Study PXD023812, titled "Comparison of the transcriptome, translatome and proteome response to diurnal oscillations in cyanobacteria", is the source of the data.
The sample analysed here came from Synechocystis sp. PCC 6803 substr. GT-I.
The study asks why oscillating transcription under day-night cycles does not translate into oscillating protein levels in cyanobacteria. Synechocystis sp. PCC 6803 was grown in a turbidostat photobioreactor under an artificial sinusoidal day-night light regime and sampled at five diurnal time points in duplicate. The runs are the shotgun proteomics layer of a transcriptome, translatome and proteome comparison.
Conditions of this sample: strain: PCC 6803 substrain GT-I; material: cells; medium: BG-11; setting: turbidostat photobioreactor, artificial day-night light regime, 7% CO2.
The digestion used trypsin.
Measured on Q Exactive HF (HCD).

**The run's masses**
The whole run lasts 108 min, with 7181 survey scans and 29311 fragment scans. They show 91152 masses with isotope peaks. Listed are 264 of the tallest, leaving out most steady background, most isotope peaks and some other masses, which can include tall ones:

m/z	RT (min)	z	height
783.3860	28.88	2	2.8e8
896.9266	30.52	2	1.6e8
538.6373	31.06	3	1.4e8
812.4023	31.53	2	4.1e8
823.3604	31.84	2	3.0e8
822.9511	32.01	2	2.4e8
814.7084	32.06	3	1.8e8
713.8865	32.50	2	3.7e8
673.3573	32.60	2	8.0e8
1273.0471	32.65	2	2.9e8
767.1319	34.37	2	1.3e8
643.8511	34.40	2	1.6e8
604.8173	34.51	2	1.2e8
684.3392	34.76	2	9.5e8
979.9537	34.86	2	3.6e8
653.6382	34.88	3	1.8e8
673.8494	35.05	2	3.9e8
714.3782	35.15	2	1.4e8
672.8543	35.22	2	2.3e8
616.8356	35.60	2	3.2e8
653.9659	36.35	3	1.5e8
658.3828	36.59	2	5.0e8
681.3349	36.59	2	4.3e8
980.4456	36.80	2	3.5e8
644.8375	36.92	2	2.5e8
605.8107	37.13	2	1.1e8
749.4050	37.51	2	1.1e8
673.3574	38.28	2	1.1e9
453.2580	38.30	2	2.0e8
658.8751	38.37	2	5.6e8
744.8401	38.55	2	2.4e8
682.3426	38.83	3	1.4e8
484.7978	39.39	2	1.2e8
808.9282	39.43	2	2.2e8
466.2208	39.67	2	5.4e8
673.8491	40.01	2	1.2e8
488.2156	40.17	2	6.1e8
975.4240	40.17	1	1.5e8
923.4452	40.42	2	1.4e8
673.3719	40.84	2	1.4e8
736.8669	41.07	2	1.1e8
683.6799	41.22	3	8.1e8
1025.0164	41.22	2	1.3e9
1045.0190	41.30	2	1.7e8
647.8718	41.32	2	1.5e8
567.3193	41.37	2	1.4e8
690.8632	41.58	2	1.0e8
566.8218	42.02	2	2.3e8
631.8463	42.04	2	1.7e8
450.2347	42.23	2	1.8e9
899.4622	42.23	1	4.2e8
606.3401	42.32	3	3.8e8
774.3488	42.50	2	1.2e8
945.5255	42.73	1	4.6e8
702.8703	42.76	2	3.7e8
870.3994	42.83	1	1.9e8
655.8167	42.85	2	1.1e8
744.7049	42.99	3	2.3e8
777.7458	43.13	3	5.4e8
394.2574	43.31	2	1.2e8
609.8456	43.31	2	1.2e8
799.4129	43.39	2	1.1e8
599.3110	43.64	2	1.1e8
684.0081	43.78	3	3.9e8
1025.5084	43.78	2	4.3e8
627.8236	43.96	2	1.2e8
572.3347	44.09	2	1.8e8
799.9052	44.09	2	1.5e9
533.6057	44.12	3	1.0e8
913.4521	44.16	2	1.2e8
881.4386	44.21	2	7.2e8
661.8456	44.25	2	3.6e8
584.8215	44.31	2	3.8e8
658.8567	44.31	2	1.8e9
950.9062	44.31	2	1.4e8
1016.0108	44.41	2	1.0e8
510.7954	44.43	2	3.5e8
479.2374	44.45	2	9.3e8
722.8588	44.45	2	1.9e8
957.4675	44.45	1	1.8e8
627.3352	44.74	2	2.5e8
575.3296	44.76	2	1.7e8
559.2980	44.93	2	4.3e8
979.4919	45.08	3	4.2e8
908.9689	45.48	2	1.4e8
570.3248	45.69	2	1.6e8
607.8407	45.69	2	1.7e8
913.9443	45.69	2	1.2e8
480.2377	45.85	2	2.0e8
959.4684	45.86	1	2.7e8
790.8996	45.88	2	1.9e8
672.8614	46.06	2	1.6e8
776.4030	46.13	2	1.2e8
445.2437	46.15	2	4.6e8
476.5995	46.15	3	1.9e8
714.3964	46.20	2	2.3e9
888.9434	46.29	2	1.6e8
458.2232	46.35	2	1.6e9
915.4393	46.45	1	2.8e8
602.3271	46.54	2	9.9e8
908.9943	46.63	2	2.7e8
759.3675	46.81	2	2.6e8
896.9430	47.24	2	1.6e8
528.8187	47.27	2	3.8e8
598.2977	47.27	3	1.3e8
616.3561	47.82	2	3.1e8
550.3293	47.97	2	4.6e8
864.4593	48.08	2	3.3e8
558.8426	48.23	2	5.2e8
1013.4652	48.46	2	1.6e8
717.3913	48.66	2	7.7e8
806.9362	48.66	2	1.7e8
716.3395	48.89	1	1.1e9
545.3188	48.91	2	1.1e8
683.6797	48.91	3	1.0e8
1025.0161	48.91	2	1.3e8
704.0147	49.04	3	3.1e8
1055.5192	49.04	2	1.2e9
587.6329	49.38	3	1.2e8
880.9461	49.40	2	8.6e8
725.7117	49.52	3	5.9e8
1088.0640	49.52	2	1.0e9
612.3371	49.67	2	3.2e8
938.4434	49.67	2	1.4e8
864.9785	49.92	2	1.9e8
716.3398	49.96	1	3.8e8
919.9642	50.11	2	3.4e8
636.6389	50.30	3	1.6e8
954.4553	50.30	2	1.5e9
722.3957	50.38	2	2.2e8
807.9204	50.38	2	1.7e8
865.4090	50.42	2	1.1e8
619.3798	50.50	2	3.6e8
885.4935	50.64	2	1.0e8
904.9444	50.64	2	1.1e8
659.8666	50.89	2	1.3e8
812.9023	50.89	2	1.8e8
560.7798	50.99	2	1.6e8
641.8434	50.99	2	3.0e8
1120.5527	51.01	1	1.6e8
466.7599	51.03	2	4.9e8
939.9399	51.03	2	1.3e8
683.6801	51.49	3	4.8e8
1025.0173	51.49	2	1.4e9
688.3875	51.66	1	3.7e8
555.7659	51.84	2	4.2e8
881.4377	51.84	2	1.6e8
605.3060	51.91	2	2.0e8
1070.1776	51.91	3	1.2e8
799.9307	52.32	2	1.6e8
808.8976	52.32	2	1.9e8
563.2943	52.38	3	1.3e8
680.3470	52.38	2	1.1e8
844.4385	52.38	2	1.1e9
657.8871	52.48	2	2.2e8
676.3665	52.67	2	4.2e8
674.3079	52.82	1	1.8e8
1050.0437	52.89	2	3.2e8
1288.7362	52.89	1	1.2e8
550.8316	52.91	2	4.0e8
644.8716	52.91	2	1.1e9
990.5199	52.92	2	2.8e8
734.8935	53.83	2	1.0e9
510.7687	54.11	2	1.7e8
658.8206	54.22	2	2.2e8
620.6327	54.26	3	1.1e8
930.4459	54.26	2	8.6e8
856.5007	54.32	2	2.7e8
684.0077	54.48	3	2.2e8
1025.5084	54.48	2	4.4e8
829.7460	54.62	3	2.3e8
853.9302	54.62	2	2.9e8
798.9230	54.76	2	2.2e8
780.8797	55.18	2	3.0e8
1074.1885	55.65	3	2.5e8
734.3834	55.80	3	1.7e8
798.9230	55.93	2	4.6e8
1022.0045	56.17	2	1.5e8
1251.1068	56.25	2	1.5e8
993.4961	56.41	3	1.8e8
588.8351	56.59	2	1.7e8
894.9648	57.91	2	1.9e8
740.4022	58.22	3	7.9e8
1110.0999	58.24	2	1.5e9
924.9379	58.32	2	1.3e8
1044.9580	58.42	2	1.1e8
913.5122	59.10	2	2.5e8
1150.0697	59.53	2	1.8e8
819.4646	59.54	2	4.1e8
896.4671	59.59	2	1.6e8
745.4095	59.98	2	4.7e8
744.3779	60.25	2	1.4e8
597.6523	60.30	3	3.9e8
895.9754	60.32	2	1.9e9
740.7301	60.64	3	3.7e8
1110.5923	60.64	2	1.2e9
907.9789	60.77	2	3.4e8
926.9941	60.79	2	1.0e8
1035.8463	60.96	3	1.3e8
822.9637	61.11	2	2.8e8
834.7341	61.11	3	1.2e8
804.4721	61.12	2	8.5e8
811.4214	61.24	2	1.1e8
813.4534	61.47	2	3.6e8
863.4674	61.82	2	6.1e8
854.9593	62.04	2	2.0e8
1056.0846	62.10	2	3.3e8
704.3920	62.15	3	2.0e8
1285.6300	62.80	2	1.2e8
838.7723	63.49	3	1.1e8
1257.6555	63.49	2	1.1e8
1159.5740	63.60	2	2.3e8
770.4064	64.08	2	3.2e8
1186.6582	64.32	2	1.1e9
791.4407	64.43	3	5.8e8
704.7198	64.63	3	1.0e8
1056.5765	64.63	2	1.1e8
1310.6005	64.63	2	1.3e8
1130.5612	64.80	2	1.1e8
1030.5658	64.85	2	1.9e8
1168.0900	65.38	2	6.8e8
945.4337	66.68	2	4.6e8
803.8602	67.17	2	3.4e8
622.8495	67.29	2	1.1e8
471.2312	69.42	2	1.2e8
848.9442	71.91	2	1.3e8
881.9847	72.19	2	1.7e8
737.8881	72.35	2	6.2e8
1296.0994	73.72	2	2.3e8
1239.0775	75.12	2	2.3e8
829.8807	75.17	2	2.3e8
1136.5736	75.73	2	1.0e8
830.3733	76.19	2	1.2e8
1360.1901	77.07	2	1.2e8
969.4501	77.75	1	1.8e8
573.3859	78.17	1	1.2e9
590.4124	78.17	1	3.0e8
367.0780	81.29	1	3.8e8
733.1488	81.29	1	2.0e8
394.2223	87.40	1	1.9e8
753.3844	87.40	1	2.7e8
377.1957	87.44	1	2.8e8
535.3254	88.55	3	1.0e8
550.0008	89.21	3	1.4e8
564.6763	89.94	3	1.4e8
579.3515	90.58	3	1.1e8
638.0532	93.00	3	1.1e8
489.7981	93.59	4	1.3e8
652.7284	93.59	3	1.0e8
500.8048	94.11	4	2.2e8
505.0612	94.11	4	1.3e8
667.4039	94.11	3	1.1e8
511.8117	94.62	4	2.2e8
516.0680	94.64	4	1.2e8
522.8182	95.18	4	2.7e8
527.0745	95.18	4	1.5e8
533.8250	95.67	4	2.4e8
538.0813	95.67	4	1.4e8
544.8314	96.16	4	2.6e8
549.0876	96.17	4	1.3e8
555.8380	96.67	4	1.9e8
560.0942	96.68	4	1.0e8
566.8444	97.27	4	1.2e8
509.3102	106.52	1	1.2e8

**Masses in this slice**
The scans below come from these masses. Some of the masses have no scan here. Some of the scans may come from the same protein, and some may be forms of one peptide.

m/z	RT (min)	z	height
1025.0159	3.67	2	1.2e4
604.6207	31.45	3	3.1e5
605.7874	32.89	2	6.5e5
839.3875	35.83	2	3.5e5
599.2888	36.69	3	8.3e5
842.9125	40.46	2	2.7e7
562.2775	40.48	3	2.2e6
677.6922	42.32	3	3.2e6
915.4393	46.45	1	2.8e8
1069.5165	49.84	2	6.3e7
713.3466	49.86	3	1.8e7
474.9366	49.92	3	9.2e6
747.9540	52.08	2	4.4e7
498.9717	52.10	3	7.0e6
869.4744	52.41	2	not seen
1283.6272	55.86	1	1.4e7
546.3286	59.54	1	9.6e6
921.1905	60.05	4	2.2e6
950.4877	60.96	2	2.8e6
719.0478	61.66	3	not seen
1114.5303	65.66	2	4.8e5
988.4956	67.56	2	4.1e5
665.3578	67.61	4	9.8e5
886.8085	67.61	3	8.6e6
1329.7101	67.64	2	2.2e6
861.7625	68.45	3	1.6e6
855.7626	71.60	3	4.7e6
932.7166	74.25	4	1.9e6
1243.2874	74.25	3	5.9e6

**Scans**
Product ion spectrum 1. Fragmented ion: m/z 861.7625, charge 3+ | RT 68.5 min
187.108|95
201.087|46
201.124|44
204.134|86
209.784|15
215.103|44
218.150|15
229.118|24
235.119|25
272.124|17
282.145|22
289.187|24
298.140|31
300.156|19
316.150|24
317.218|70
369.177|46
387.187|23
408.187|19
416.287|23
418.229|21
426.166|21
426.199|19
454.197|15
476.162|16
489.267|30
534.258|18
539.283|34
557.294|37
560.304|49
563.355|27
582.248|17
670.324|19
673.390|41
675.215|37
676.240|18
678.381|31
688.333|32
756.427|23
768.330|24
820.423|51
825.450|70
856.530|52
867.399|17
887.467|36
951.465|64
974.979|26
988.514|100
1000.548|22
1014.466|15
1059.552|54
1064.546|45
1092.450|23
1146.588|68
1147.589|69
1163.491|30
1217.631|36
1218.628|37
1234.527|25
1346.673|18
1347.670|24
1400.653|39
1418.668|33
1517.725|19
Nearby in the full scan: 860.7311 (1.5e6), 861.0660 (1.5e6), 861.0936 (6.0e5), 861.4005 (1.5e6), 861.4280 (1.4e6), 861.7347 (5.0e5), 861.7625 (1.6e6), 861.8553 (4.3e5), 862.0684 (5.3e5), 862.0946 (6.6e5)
Peptide candidates: {"DVTAFVPHTYDATVLMM[+15.9949]LAAEAAK picked at isotope +2": "95%"}
Source protein: Periplasmic binding protein of ABC transporter for natural amino acids (natB, Q55387)
Annotation: a2 187.11; y11-NH3 M+1 1147.59; y11-NH3 1146.59; y9 951.47; y8 820.42; y6 560.30; b4-H2O 369.18; y10 1064.55; y2-NH3 201.12; b2 215.10; y7 673.39; b13-H2O 1400.65; y9-CH4SO 887.47; b13 1418.67; b3-H2O 298.14; y5 489.27; y18²⁺ 974.98; y3 289.19; b3 316.15; b4 387.19; y8-CH4SO 756.43; y10-CH4SO 1000.55; y4 418.23; b14 1517.73; b5 534.26; internal-AAE 272.12; y2 218.15

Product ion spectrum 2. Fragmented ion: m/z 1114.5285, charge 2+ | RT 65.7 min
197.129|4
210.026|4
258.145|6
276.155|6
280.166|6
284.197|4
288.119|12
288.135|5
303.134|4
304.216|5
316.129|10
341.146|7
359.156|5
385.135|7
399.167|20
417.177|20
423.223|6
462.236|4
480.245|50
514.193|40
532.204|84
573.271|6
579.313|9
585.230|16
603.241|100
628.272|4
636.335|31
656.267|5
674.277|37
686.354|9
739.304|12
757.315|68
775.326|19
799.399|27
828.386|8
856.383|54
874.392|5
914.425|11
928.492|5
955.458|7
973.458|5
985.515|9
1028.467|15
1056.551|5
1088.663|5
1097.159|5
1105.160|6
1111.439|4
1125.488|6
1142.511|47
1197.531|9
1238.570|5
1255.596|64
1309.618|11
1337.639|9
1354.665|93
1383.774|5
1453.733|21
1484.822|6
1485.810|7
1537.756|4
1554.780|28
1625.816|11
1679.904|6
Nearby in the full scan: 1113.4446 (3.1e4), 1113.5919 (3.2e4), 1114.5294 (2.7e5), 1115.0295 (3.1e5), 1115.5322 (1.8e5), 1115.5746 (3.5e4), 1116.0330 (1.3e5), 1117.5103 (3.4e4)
Peptide candidates: {"[-17.0265]-QGFTDAATVVINNDYGVGFEK": "99%"}
Source protein: Periplasmic binding protein of ABC transporter for natural amino acids (natB, Q55387)
Annotation: b6 603.24; y12 1354.67; b5 532.20; b8-H2O 757.32; y11 1255.60; b9-H2O 856.38; y4 480.25; y10 1142.51; b5-H2O 514.19; b7 674.28; y6 636.34; y14 1554.78; y7 799.40; y13 1453.73; b4 417.18; b4-H2O 399.17; b8 775.33; b6-H2O 585.23; y9 1028.47; internal-TDA 288.12; y15 1625.82; y8 914.43; b3 316.13; y12-NH3 1337.64; y5 579.31; b10-H2O 955.46; y3 423.22; y10-NH3 1125.49; y2-H2O 258.15; y2 276.16; internal-TDAA 359.16; y11-NH3 1238.57; b10 973.46; a3 288.14; b7-H2O 656.27; b9 874.39; y4-H2O 462.24; y14-NH3 1537.76

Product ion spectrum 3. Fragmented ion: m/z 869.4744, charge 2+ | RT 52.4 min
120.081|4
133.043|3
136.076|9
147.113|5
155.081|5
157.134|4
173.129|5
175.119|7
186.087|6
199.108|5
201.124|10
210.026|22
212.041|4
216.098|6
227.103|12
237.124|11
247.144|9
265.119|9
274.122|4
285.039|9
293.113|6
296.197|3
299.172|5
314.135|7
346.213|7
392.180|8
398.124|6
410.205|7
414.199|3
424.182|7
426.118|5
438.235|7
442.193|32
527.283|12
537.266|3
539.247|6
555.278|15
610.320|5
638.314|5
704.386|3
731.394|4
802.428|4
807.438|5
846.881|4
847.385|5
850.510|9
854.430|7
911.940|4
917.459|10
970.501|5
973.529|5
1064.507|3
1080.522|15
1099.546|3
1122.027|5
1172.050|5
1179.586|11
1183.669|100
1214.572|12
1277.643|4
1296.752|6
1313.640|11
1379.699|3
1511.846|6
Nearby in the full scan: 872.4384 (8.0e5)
Peptide candidates: {"PESQIPIEELQLSVR": "90%"}
Source protein: DNA-directed RNA polymerase subunit alpha (rpoA, P73297)
Annotation: y10 1183.67; b4 442.19; b5 555.28; a5 527.28; b2 227.10; y1 175.12; b4-H2O 424.18; b3 314.14; y11 1296.75; y13 1511.85; a2 199.11; y8 973.53; a4 414.20; b5-H2O 537.27

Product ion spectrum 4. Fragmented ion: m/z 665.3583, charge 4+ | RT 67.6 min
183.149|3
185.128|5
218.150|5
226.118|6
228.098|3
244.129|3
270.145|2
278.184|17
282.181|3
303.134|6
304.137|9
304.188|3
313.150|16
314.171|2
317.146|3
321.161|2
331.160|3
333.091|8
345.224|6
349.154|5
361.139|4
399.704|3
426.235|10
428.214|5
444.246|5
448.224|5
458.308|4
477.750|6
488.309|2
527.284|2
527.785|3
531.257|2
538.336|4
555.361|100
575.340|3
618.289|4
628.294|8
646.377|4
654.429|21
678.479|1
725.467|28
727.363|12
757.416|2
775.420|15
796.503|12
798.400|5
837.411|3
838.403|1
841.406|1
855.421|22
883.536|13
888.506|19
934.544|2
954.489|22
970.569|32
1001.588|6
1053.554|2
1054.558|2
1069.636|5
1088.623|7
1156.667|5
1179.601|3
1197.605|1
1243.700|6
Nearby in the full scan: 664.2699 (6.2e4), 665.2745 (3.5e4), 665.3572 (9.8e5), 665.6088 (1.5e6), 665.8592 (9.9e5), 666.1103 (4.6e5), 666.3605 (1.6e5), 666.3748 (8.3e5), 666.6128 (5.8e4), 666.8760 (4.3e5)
Peptide candidates: {"LAEADQVAGVVGSFASSVSSAAVPIAVR": "99%"}
Source protein: Periplasmic binding protein of ABC transporter for natural amino acids (natB, Q55387)
Annotation: y5 555.36; y10 970.57; y7 725.47; b9 855.42; b10 954.49; y6 654.43; y5²⁺ 278.18; y9 883.54; b7 727.36; y8 796.50; b6 628.29; y13 1243.70; internal-VGS-H2O 226.12; y3 345.22; y11 1069.64; b8 798.40; y12 1156.67; b2 185.13; y4 458.31; y5-NH3 538.34; b13-H2O 1179.60; b9-H2O 837.41; internal-SSAA 317.15; internal-PIA 282.18; internal-VGS 244.13; b11 M+1 1054.56; b3 314.17; b11 1053.55; b13 1197.61

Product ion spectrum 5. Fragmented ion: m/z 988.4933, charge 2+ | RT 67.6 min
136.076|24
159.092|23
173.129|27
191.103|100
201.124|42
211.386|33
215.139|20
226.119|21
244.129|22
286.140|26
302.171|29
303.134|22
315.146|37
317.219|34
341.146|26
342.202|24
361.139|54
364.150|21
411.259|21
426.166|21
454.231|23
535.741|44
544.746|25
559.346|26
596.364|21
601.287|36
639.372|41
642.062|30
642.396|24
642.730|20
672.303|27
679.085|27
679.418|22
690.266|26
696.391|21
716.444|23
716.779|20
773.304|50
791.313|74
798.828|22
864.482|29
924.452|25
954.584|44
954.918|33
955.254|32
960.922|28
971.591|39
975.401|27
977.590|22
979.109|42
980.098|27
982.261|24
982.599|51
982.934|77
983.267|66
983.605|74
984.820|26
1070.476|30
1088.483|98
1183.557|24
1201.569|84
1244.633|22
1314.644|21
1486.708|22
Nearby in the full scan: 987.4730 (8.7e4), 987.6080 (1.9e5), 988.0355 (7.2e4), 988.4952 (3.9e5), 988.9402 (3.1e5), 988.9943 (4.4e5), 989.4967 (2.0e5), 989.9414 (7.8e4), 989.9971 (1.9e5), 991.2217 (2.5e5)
Peptide candidates: {"WQGSC[+57.0215]ATPSIILDGVSITA": "99%"}
Source protein: PmbA protein (pmbA, P73501)
Annotation: y2 191.10; b10 1088.48; b11 1201.57; b7 791.31; b7-H2O 773.30; internal-PSIILD 639.37; b2 315.15; b10-H2O 1070.48; internal-SIT 302.17; b9 975.40; internal-TPS 286.14; b6 690.27; internal-ILD 342.20; b11-H2O 1183.56; W immonium 159.09; b14 1486.71; internal-GVS 244.13; internal-PSII 411.26; b12 1314.64; internal-GVS-H2O 226.12

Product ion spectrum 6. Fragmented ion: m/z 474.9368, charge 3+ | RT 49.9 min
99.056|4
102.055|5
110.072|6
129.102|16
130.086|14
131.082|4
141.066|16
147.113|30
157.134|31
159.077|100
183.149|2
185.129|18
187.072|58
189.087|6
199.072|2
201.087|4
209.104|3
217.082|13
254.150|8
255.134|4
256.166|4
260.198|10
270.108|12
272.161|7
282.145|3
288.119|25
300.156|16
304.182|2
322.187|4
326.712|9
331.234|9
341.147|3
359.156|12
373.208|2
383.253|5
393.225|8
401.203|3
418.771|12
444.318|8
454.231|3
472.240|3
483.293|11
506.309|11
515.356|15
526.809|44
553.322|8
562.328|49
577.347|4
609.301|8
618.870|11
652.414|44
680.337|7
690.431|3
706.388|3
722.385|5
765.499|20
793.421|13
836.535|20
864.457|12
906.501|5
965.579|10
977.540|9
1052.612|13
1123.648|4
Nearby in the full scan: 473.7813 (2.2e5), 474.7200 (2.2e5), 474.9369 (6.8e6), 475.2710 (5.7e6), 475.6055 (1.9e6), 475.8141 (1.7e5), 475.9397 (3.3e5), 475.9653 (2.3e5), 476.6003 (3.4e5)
Peptide candidates: {"DALASEAIHALALK": "99%"}
Source protein: Uncharacterized protein ssr3122 (ssr3122, P73055)
Annotation: a2 159.08; b2 187.07; y11²⁺ 562.33; y10²⁺ 526.81; y6 652.41; internal-AL-CO 157.13; y1 147.11; internal-ASE 288.12; y8 836.54; y7 765.50; internal-AL 185.13; b3 300.16; y1-H2O 129.10; y5 515.36; y1-NH3 130.09; internal-SE 217.08; y10 1052.61; internal-ASEA 359.16; y8²⁺ 418.77; internal-ASE-H2O 270.11; y9²⁺ 483.29; y12²⁺ 618.87; y9 965.58; y2 260.20; y6²⁺ 326.71; y3 331.23; internal-AIHA 393.23; y11-H2O²⁺ 553.32; y4 444.32; a3 272.16; internal-SE-CO 189.09; H immonium 110.07; E immonium 102.06; y7²⁺ 383.25; y11 1123.65; internal-AIH 322.19; internal-ALA 256.17; internal-EA 201.09; b3-H2O 282.15; internal-HA 209.10; internal-LASE 401.20; internal-SE-H2O 199.07

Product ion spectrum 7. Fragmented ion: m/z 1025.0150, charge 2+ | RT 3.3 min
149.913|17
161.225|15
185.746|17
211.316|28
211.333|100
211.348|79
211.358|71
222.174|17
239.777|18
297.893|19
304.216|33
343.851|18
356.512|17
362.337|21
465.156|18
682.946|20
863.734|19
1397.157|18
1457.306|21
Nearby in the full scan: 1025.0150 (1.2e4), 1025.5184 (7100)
Peptide candidates: not identified

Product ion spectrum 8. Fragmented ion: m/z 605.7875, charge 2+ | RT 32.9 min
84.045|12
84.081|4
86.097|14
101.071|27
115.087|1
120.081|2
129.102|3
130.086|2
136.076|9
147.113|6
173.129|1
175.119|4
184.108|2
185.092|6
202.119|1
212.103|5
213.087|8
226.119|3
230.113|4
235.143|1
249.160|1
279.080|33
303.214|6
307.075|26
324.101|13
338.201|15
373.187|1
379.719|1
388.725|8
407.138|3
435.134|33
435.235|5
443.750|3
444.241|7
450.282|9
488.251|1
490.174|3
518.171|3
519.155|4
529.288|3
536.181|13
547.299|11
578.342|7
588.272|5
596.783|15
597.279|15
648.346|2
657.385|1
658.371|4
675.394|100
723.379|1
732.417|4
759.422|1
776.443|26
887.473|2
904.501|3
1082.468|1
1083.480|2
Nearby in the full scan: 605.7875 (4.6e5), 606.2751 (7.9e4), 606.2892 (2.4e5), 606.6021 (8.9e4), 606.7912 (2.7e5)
Peptide candidates: {"C[+39.9949]YQTPQFRK": "75%"}
Source protein: Phycocyanobilin:ferredoxin oxidoreductase (pcyA, Q55891), if the peptide is right
Annotation: y5 675.39; a2 279.08; b3 435.13; Q immonium 101.07; b2 307.08; y6 776.44; precursor-NH3²⁺ 597.28; y5²⁺ 338.20; precursor-H2O²⁺ 596.78; b4 536.18; Q-NH3 immonium 84.05; Y immonium 136.08; y3 450.28; y6²⁺ 388.73; y7-NH3²⁺ 444.24; y4 578.34; y2 303.21; y1 147.11; internal-QT-H2O 212.10; y5-NH3 658.37; K-NH3 immonium 84.08; b4-NH3 519.16; internal-QT 230.11; a3 407.14; y1-H2O 129.10; y7 904.50; y7-H2O²⁺ 443.75; internal-PQFR 529.29; internal-PQ 226.12; b4-H2O 518.17; y7-NH3 887.47; y1-NH3 130.09; F immonium 120.08; y6-H2O²⁺ 379.72; internal-QT-CO 202.12; y6-NH3 759.42; internal-PQF 373.19

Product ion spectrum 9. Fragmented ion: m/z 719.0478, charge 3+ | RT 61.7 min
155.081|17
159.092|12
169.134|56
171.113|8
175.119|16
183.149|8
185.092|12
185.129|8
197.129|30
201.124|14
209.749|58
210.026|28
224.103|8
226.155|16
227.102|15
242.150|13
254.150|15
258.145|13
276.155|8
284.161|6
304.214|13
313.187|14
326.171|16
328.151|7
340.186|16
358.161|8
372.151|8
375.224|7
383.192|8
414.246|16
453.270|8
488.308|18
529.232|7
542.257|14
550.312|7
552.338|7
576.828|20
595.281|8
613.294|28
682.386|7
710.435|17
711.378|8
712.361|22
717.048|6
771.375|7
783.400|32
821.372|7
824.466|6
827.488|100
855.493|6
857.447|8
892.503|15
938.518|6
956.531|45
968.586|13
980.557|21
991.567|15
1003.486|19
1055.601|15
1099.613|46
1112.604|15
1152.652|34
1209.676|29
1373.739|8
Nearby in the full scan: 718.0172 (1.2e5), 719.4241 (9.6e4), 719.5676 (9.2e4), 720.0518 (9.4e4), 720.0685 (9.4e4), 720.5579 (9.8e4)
Peptide candidates: {"N[+0.9840]GQAGLAVAYGPVEPEILVEK": "95%"}
Source protein: PmbA protein (pmbA, P73501)
Annotation: y7 827.49; internal-PV-CO 169.13; y8 956.53; y10 1152.65; b9 783.40; internal-PV 197.13; y11 1209.68; b7 613.29; b8 712.36; y10²⁺ 576.83; b11 1003.49; y4 488.31; internal-GP 155.08; y7²⁺ 414.25; internal-PVE 326.17; internal-PEI 340.19; internal-GPV 254.15; y9 1055.60; internal-EP 227.10; y17²⁺ 892.50; b6 542.26; internal-AGLA 313.19; y2-H2O 258.15; internal-AGL 242.15; internal-PEIL 453.27; b4 372.15; internal-LA 185.13; b7-H2O 595.28; internal-GPVE 383.19; y2 276.16; internal-GL 171.11; internal-PEILV 552.34; y3 375.22; y8-H2O 938.52

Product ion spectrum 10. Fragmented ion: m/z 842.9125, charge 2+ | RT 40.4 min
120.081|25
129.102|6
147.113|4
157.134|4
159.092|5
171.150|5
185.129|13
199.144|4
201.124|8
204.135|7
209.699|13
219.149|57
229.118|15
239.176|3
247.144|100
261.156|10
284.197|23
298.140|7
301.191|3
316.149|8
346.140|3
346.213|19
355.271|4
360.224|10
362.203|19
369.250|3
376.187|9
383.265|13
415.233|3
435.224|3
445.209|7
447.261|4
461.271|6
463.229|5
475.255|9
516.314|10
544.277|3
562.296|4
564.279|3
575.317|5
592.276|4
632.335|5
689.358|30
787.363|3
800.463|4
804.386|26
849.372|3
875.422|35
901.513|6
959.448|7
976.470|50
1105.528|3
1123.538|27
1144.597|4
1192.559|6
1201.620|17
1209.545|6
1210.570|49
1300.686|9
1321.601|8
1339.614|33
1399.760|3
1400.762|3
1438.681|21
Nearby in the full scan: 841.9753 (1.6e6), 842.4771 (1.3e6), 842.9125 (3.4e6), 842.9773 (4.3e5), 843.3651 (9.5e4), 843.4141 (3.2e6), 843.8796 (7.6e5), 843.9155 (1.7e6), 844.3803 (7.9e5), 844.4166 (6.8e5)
Peptide candidates: {"VFVESFTADGGNVTNK": "99%"}
Source protein: Periplasmic binding protein of ABC transporter for natural amino acids (natB, Q55387)
Annotation: b2 247.14; a2 219.15; y10 976.47; y12 1210.57; y9 875.42; y13 1339.61; y7 689.36; y11 1123.54; y8 804.39; F immonium 120.08; y14 1438.68; y3 362.20; b3 346.21; internal-VE 229.12; y2 261.16; b4 475.26; internal-FVE 376.19; y13-H2O 1321.60; internal-VES 316.15; internal-VT 201.12; y10-NH3 959.45; internal-VES-H2O 298.14; y4 461.27; y12-H2O 1192.56; y1-H2O 129.10; y6 632.34; y5 575.32; y1 147.11; a4 447.26; b5-H2O 544.28; y11-H2O 1105.53; y8-NH3 787.36
Another precursor seems to contribute: AIVVVGNETGQVGVGVGK (2+), giving b2 185.13; y2 204.14; b3 284.20; y4 360.22; b4 383.27; y6 516.31; y9 800.46; y10 901.51; y12 1144.60; y13 1201.62; y14 1300.69; y15 1399.76

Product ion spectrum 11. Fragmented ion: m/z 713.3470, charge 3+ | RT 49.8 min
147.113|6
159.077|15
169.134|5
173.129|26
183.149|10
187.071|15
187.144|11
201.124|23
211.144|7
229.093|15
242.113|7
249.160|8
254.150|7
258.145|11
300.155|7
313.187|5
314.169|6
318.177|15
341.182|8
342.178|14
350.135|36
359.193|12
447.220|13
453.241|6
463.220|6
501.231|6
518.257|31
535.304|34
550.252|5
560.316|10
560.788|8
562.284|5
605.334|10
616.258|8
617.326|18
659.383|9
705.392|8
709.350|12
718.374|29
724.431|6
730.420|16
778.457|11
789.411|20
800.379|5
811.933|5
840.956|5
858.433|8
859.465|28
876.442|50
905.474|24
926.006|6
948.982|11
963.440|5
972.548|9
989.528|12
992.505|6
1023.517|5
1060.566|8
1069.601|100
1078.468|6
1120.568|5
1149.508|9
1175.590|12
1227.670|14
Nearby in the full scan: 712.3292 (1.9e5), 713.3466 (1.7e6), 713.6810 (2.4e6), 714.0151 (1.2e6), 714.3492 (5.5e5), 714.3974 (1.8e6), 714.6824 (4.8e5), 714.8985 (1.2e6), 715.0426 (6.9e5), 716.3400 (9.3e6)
Peptide candidates: {"NNIMMISPGSTSPVFTDQAK": "90%"}
Source protein: Periplasmic binding protein of ABC transporter for natural amino acids (natB, Q55387)
Annotation: y8 905.47; y2-NH3 201.12; b2 229.09; b3 342.18; y6 709.35; y9 992.51; y8²⁺ 453.24; y1 147.11; y5 562.28

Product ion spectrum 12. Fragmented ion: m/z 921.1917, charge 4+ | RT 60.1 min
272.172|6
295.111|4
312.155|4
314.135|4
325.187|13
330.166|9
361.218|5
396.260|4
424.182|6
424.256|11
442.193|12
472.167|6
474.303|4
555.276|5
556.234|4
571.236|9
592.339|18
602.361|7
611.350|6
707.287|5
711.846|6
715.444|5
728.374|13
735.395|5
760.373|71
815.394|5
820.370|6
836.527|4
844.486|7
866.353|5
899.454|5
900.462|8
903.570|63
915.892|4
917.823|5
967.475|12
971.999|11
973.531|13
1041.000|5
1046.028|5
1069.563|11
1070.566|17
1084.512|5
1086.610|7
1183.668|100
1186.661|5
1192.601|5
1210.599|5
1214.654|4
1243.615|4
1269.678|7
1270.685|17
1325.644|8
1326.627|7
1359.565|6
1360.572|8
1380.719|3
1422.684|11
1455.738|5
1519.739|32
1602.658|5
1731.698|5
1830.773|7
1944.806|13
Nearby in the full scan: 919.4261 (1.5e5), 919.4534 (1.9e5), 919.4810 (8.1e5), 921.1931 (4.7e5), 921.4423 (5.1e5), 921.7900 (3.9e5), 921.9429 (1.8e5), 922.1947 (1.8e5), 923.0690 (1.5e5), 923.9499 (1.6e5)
Peptide candidates: {"DLN[+0.9840]ELEAAHSDYQDEVNPESQIPIEELQLSVR": "75%"}
Source protein: DNA-directed RNA polymerase subunit alpha (rpoA, P73297), if the peptide is right
Annotation: y10 1183.67; y10²⁺ 592.34; b17 1944.81; y8 973.53; internal-PESQ 442.19; b12 M+1 1360.57; y5 602.36; b16 1830.77; y7 844.49; y9 1086.61; b12 1359.57; b14 1602.66; y3 361.22; b15 1731.70; internal-PESQI 555.28; y6 715.44; b15²⁺ 866.35; b16²⁺ 915.89; y21²⁺ 1243.62; y4 474.30; internal-PES 314.14

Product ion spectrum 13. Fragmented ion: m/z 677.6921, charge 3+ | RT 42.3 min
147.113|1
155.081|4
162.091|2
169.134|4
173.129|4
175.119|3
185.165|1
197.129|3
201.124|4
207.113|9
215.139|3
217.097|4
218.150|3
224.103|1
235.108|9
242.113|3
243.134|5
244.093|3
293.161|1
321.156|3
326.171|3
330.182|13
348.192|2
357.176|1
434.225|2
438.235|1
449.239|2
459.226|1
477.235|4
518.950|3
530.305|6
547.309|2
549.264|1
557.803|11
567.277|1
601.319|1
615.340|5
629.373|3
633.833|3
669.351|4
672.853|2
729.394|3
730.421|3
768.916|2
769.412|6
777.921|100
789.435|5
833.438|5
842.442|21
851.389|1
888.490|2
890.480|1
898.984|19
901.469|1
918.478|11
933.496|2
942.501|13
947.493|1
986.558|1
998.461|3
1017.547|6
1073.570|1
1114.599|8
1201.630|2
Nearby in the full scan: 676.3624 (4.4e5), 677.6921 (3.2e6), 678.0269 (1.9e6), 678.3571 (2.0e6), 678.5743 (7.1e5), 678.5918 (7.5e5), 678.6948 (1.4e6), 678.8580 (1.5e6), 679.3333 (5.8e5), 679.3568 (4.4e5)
Peptide candidates: {"FSLEPLDRGQGTTVGNALR": "99%"}
Source protein: DNA-directed RNA polymerase subunit alpha (rpoA, P73297)
Annotation: y15²⁺ 777.92; y16²⁺ 842.44; y17²⁺ 898.98; b3-H2O 330.18; y18²⁺ 942.50; b2 235.11; a2 207.11; y5 530.31; y15-NH3²⁺ 769.41; y12²⁺ 615.34; internal-LE 243.13; y16-H2O²⁺ 833.44; internal-SL-CO 173.13; b4 477.24; b2-H2O 217.10; internal-SL 201.12; internal-LE-CO 215.14; y1 175.12; y6 629.37; y14²⁺ 729.39; y7 730.42; internal-PLD 326.17; y15-H2O²⁺ 768.92; b3 348.19; a4 449.24; y13²⁺ 672.85; y9 888.49; y18-H2O²⁺ 933.50; y11 1073.57; y17-NH3²⁺ 890.48; b4-H2O 459.23

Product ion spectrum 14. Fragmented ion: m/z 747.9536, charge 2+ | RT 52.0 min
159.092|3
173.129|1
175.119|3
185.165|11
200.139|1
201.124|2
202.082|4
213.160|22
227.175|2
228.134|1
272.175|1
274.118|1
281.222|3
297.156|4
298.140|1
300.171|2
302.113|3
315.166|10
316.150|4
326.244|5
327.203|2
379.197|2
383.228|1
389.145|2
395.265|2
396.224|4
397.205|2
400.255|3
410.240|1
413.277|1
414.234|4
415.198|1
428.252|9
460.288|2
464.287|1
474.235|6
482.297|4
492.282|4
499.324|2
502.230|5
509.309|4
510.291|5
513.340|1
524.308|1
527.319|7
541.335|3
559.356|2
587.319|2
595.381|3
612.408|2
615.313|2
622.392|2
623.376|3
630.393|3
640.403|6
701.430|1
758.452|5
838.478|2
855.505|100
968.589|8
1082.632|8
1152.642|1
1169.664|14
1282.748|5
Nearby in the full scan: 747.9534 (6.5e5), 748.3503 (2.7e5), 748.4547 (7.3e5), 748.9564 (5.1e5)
Peptide candidates: {"VLLSNLPGAAVTAIR": "99%"}
Source protein: DNA-directed RNA polymerase subunit alpha (rpoA, P73297)
Annotation: y9 855.51; b2 213.16; y12 1169.66; a2 185.17; internal-LSN 315.17; y9²⁺ 428.25; y10 968.59; y11 1082.63; b5 527.32; b6 640.40; b5-NH3 510.29; b3 326.24; y8 758.45; y13 1282.75; internal-PGAAV 396.22; b5-H2O 509.31; internal-SN 202.08; internal-PGAA 297.16; y6 630.39; y1 175.12; b6-NH3 623.38; y4 460.29; internal-LS 201.12; a5 499.32; a6 612.41; y5 559.36; y9-NH3 838.48; internal-LL 227.18; b6-H2O 622.39; b4-H2O 395.27; b4 413.28; internal-NL 228.13; y12-NH3 1152.64; y7 701.43; internal-NL-CO 200.14; internal-LS-CO 173.13

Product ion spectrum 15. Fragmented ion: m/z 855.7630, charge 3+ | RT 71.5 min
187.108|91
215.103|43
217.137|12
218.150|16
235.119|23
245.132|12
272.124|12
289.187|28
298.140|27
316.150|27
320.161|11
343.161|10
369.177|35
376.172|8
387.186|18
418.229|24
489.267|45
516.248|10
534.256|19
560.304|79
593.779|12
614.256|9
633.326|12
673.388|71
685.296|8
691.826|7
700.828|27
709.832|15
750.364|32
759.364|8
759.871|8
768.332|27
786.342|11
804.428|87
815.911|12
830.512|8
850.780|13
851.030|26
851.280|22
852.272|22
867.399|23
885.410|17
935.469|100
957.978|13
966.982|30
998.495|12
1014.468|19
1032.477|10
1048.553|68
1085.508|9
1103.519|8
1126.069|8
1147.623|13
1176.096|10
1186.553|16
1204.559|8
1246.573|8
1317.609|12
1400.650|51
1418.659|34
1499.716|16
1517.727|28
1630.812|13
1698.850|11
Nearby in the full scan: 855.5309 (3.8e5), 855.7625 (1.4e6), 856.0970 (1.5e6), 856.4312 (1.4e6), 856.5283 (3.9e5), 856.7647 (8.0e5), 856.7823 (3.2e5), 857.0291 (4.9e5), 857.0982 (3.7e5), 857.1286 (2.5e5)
Peptide candidates: {"DVTAFVPHTYDATVLMMLAAEAAK": "99%"}
Source protein: Periplasmic binding protein of ABC transporter for natural amino acids (natB, Q55387)
Annotation: y9 935.47; a2 187.11; y8 804.43; y6 560.30; y7 673.39; y10 1048.55; b13-H2O 1400.65; y5 489.27; b2 215.10; b4-H2O 369.18; b13 1418.66; b14-H2O²⁺ 750.36; y18²⁺ 966.98; y3 289.19; b14 1517.73; b3 316.15; b3-H2O 298.14; b13-H2O²⁺ 700.83; y4 418.23; internal-PH 235.12; b5 534.26; b4 387.19; y2 218.15; b14-H2O 1499.72; b13²⁺ 709.83; y18-H2O²⁺ 957.98; b15 1630.81; y11 1147.62; internal-LM 245.13; b15²⁺ 815.91; b12 1317.61; b6 633.33; internal-LM-CO 217.14; internal-AAE 272.12; internal-TAF 320.16; y16 1698.85; y22²⁺ 1176.10; internal-AAEA 343.16; b5-H2O 516.25; internal-PHTYD 614.26; b11 1246.57; internal-LMM 376.17; internal-PHTYDA 685.30; b14²⁺ M+1 759.87; b14²⁺ 759.36

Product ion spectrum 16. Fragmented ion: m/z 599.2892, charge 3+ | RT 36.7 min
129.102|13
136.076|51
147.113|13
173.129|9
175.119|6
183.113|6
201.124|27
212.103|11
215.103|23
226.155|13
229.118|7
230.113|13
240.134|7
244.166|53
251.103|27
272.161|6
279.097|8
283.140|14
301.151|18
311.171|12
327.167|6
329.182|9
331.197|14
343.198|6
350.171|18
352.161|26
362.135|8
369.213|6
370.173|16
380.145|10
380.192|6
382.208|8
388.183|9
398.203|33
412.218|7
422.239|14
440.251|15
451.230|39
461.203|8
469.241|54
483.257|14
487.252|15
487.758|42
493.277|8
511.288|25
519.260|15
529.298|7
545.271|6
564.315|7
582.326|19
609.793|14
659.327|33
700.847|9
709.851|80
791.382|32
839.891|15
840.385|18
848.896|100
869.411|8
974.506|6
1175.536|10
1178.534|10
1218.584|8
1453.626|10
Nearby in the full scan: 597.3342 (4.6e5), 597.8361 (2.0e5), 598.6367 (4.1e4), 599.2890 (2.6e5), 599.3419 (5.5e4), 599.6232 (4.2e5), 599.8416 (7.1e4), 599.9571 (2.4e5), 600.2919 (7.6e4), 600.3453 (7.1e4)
Peptide candidates: {"VN[+0.9840]YTVEDIRADGMSPK": "99%"}
Source protein: DNA-directed RNA polymerase subunit alpha (rpoA, P73297)
Annotation: y15²⁺ 848.90; y13²⁺ 709.85; y2 244.17; Y immonium 136.08; y9²⁺ 487.76; y12²⁺ 659.33; y14²⁺ 791.38; internal-N[+0.9840]Y-CO 251.10; internal-TV 201.12; b2 215.10; y15-NH3²⁺ 840.39; a3 350.17; y15-H2O²⁺ 839.89; y5 519.26; y11²⁺ 609.79; y3 331.20; y1-H2O 129.10; y2-H2O 226.16; y1 147.11; internal-N[+0.9840]YT 380.15; internal-TV-CO 173.13; y13-H2O²⁺ 700.85; internal-N[+0.9840]YT-H2O 362.14; y11 1218.58; internal-N[+0.9840]Y 279.10; b4-H2O 461.20; internal-VE 229.12; y9 974.51; internal-TV-H2O 183.11; y10²⁺ 545.27

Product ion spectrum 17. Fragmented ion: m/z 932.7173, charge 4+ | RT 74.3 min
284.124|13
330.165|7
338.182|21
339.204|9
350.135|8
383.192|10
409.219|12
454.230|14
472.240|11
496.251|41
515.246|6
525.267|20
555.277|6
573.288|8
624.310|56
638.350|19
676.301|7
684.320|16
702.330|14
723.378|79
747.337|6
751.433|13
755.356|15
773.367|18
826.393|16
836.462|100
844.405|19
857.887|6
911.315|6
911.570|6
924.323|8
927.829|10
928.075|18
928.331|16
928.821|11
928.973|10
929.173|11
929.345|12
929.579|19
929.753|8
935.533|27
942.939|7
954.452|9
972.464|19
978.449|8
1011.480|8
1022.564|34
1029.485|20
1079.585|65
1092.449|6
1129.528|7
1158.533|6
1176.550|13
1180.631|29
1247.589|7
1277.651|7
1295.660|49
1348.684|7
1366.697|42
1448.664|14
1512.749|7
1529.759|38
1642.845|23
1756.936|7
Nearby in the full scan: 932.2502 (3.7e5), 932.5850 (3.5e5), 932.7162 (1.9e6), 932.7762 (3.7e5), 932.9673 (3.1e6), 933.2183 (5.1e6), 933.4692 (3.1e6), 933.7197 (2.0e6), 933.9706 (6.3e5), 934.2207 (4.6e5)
Peptide candidates: {"AATLDTEAAQGFANSPDAVAAILYADTGSVLVQSAYR": "99%"}
Source protein: Periplasmic binding protein of ABC transporter for natural amino acids (natB, Q55387)
Annotation: y7 836.46; y6 723.38; y10 1079.59; y5 624.31; y12 1295.66; y13 1366.70; y4 496.25; y14 1529.76; y9 1022.56; y11 1180.63; y8 935.53; y15 1642.85; y2 338.18; b11 1029.49; internal-PDAVAA 525.27; b9 844.41; b10 972.46; b8 773.37; b7-H2O 684.32; b9-H2O 826.39; b8-H2O 755.36; b7 702.33; b15 1448.66; b5-H2O 454.23; internal-PDA 284.12; b12 1176.55; y3 409.22; b5 472.24; internal-PDAV 383.19; b4-H2O 339.20; b10-H2O 954.45; b11-H2O 1011.48; b6 573.29; internal-YAD 350.14; y13-H2O 1348.68; y12-H2O 1277.65; b13 1247.59; internal-TLD 330.17; b12-H2O 1158.53; b6-H2O 555.28

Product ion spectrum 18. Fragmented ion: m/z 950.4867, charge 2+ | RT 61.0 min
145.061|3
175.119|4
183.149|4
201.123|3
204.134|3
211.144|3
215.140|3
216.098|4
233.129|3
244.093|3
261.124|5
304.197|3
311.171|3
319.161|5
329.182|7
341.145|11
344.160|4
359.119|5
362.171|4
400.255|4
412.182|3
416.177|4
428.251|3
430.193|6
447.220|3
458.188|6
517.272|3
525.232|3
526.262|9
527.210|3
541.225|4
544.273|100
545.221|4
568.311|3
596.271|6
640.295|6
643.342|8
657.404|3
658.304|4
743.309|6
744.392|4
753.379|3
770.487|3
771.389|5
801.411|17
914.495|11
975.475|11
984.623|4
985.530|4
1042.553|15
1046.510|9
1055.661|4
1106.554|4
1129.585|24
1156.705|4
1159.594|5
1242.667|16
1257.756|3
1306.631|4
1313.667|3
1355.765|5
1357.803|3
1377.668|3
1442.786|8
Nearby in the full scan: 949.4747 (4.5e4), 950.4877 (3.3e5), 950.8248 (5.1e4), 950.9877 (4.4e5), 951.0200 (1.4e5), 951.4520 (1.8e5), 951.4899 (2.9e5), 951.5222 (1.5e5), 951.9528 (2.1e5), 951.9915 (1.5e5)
Peptide candidates: {"DAN[+0.9840]GVSLLSGALGTVPGADGK": "95%"}
Source protein: Periplasmic binding protein of ABC transporter for natural amino acids (natB, Q55387)
Annotation: y6 544.27; y13 1129.59; y9 801.41; y14 1242.67; y12 1042.55; internal-PGAD 341.15; y10 914.50; y6-H2O 526.26; y16 1442.79; y7 643.34; internal-LSGA 329.18; b5 458.19; b7-H2O 640.30; y5-NH3 430.19; y15 1355.77; y3 319.16; b8 771.39; b4 359.12; b7 658.30; y11 985.53; y8 744.39; internal-SGA 216.10; b6 545.22; y2 204.13; internal-AN[+0.9840]G 244.09; y5 447.22; internal-SG 145.06; b6-H2O 527.21; internal-SL 201.12; b8-H2O 753.38

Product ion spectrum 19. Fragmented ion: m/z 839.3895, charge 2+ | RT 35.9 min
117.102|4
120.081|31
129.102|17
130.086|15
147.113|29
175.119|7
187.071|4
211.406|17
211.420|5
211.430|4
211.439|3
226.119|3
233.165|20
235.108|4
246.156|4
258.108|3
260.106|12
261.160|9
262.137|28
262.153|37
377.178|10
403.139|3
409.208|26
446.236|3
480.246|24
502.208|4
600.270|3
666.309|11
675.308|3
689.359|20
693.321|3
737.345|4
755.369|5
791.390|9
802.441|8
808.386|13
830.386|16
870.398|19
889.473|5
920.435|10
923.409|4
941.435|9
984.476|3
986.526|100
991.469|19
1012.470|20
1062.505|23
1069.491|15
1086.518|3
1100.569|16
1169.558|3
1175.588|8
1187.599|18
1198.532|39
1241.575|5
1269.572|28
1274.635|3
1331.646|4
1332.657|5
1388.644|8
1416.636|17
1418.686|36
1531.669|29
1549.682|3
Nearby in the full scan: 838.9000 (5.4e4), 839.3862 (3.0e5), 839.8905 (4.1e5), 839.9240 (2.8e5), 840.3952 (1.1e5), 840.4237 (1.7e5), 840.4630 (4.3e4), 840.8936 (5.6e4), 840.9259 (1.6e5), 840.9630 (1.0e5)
Peptide candidates: {"[-17.0265]-QLGTTRDDAAGEAFDK": "99%"}
Source protein: tRNA N6-adenosine threonylcarbamoyltransferase (tsaD, P74034)
Annotation: b12 1198.53; F immonium 120.08; b15 1531.67; y1 147.11; y2 262.14; b13 1269.57; y3 409.21; y4 480.25; b10 1012.47; b8 870.40; b14 1416.64; y1-H2O 129.10; precursor-H2O²⁺ 830.39; b11 1069.49; y1-NH3 130.09; y8 808.39; y6 666.31; b9 941.44; a14 1388.64; a13 1241.58; b7 755.37; internal-DA 187.07; y7 737.35; y9 923.41; internal-DAA 258.11; a10 984.48
Another precursor seems to contribute: LFSGSSNPSLSQEVAR (2+), giving y1 175.12; y2 246.16; b2 261.16; y6 689.36; b7 693.32; y7 802.44; y8 889.47; y9 986.53; y10 1100.57; y11 1187.60; y12 1274.64; y14 1418.69

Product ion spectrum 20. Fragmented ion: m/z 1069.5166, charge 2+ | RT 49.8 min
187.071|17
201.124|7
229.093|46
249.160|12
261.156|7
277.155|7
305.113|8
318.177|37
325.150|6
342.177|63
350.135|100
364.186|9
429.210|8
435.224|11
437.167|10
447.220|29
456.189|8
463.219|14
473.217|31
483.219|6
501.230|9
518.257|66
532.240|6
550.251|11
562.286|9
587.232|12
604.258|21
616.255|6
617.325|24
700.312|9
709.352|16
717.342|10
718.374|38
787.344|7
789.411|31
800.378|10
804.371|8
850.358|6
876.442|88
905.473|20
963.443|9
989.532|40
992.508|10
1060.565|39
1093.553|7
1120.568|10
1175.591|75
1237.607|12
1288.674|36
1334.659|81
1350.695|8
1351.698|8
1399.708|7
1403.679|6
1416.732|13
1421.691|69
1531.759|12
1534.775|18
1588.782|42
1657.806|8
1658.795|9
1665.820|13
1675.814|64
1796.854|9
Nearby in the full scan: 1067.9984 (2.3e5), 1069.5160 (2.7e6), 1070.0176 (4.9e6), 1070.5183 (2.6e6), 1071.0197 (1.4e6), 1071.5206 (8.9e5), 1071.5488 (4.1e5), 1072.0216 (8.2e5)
Same neutral mass as scan 11, at another charge and at about the same time. Shared peaks include that scan's b2, b3, y5, y6, y8 and y9.
Peptide candidates: {"NNIMMISPGSTSPVFTDQAK": "99%"}
Source protein: Periplasmic binding protein of ABC transporter for natural amino acids (natB, Q55387)
Annotation: y13 1334.66; y14 1421.69; b3 342.18; b2 229.09; b4 473.22; b5 604.26; y8 905.47; y15 1534.78; y6 709.35; internal-VFTD 463.22; y16 1665.82; b5-NH3 587.23; y12 1237.61; b6 717.34; y9 992.51; y17 1796.85; b6-NH3 700.31; y5 562.29; b7 804.37; b4-NH3 456.19; y10 1093.55; b7-NH3 787.34; y2-NH3 201.12; b3-NH3 325.15; y14-H2O 1403.68

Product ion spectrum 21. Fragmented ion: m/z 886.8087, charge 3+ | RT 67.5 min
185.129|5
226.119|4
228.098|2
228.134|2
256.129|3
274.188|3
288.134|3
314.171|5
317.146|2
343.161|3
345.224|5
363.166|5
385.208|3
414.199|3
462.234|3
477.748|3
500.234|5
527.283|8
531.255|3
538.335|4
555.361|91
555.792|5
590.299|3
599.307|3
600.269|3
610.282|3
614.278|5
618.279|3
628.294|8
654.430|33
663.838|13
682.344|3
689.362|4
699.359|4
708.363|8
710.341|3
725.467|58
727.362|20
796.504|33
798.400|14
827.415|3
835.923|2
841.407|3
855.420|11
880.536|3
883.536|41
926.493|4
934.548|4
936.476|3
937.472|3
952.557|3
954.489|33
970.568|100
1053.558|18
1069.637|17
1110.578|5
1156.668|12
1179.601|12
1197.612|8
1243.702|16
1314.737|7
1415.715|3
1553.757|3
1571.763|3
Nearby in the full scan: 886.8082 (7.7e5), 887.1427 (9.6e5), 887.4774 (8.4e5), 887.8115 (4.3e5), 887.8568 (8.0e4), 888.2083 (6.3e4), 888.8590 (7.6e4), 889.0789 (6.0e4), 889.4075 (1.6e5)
Same neutral mass as scan 4, at another charge and at about the same time. Recurring here: that scan's y6, y7, y8, y9, y10, y11, y12 and y13.
Peptide candidates: {"LAEADQVAGVVGSFASSVSSAAVPIAVR": "99%"}
Source protein: Periplasmic binding protein of ABC transporter for natural amino acids (natB, Q55387)
Annotation: y10 970.57; y5 555.36; y7 725.47; y9 883.54; y8 796.50; y6 654.43; b10 954.49; b7 727.36; b11 1053.56; y11 1069.64; y13 1243.70; b8 798.40; y12 1156.67; b13-H2O 1179.60; b9 855.42; b6 628.29; b13 1197.61; y14 1314.74; y3 345.22; b2 185.13; b3 314.17; b12 1110.58; internal-GSFA 363.17; b5 500.23; y5-NH3 538.34; a10 926.49; y10-H2O 952.56; b7-NH3 710.34; internal-ADQV 414.20; b4 385.21; b15 1415.72; internal-DQV 343.16; b10-H2O M+1 937.47; b17-H2O 1571.76; b10-H2O 936.48; b6-H2O 610.28; y2 274.19; internal-QV 228.13; internal-SSAA 317.15

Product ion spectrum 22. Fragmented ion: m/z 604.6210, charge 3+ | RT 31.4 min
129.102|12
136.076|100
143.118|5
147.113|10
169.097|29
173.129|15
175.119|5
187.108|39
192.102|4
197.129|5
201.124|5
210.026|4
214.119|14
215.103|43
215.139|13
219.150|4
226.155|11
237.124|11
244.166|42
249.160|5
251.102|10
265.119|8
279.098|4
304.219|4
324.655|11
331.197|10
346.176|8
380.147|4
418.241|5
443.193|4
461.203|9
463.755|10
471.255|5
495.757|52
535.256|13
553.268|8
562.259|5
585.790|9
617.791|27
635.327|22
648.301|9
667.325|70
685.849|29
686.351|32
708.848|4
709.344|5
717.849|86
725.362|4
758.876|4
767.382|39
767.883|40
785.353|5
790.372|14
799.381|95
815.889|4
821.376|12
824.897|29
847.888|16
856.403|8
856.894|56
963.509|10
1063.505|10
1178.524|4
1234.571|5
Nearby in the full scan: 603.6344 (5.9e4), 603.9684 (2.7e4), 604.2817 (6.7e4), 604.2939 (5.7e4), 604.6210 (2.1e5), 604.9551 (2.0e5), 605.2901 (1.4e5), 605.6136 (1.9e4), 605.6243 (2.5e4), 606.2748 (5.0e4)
Compared with scan 16, the neutral mass is about 16.00 Da heavier. Recurring here: scan 16's b2, y1, y2 and y3. Moved by the same mass, divided by the ion's charge: scan 16's y5 to 535.26, y9²⁺ to 495.76, y10²⁺ to 553.27, y11 to 1234.57, y11²⁺ to 617.79.
Peptide candidates: {"VN[+0.9840]YTVEDIRADGM[+15.9949]SPK": "98%"}
Source protein: DNA-directed RNA polymerase subunit alpha (rpoA, P73297)
Annotation: Y immonium 136.08; y14²⁺ 799.38; y13²⁺ 717.85; y12²⁺ 667.33; y15²⁺ 856.89; y9²⁺ 495.76; b2 215.10; y2 244.17; y14-CH4SO²⁺ M+1 767.88; y14-CH4SO²⁺ 767.38; a2 187.11; y13-CH4SO²⁺ M+1 686.35; y13-CH4SO²⁺ 685.85; y15-CH4SO²⁺ 824.90; y11²⁺ 617.79; y12-CH4SO²⁺ 635.33; y15-H2O²⁺ 847.89; internal-TV-CO 173.13; y14-H2O²⁺ 790.37; y5 535.26; y1-H2O 129.10; internal-YT-CO 237.12; y2-H2O 226.16; internal-N[+0.9840]Y-CO 251.10; y9-CH4SO²⁺ 463.76; y3 331.20; y1 147.11; y11-CH4SO²⁺ 585.79; b4-H2O 461.20; internal-YT 265.12; y10²⁺ 553.27; y13-H2O²⁺ M+1 709.34; y11 1234.57; y5-CH4SO 471.26; internal-TV 201.12; y13-H2O²⁺ 708.85; internal-N[+0.9840]YT 380.15; internal-N[+0.9840]Y 279.10

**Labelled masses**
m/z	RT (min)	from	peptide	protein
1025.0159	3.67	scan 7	not assigned	-
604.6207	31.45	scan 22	VN[+0.9840]YTVEDIRADGM[+15.9949]SPK	rpoA
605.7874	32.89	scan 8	C[+39.9949]YQTPQFRK (uncertain)	pcyA, if the peptide is right
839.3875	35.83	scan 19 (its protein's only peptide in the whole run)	[-17.0265]-QLGTTRDDAAGEAFDK	tsaD (rests on one peptide)
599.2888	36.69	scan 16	VN[+0.9840]YTVEDIRADGMSPK	rpoA
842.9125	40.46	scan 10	VFVESFTADGGNVTNK	natB
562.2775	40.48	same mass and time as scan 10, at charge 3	VFVESFTADGGNVTNK	natB
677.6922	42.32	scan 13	FSLEPLDRGQGTTVGNALR	rpoA
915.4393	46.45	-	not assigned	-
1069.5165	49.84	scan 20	NNIMMISPGSTSPVFTDQAK	natB
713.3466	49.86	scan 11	NNIMMISPGSTSPVFTDQAK	natB
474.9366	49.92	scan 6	DALASEAIHALALK	ssr3122
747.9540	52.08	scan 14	VLLSNLPGAAVTAIR	rpoA
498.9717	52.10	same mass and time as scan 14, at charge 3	VLLSNLPGAAVTAIR	rpoA
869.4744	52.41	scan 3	PESQIPIEELQLSVR	rpoA
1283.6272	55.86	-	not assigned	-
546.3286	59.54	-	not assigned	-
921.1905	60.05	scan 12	DLN[+0.9840]ELEAAHSDYQDEVNPESQIPIEELQLSVR (uncertain)	rpoA, if the peptide is right
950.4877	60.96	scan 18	DAN[+0.9840]GVSLLSGALGTVPGADGK	natB
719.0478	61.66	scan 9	N[+0.9840]GQAGLAVAYGPVEPEILVEK	pmbA
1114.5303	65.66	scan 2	[-17.0265]-QGFTDAATVVINNDYGVGFEK	natB
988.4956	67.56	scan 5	WQGSC[+57.0215]ATPSIILDGVSITA	pmbA
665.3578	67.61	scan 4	LAEADQVAGVVGSFASSVSSAAVPIAVR	natB
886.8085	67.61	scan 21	LAEADQVAGVVGSFASSVSSAAVPIAVR	natB
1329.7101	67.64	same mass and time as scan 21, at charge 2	LAEADQVAGVVGSFASSVSSAAVPIAVR	natB
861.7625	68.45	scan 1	DVTAFVPHTYDATVLMM[+15.9949]LAAEAAK picked at isotope +2	natB
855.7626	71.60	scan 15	DVTAFVPHTYDATVLMMLAAEAAK	natB
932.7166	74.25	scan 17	AATLDTEAAQGFANSPDAVAAILYADTGSVLVQSAYR	natB
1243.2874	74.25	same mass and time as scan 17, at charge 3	AATLDTEAAQGFANSPDAVAAILYADTGSVLVQSAYR	natB

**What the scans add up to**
- Scans 1, 2, 4, 10, 11, 15, 17, 18, 20 and 21: 7 peptides of Periplasmic binding protein of ABC transporter for natural amino acids (natB, Q55387). These scans cover residues 127-174, 203-239, 249-285, 312-332 and 349-372 of its 454 residues.
- Scans 3, 13, 14, 16 and 22: 4 peptides of DNA-directed RNA polymerase subunit alpha (rpoA, P73297). These scans cover residues 23-41, 43-57, 176-191 and 243-257 of its 314 residues. Scan 12 may belong here too.
- Scans 5 and 9: 2 peptides of PmbA protein (pmbA, P73501). These scans cover residues 57-77 and 409-427 of its 427 residues.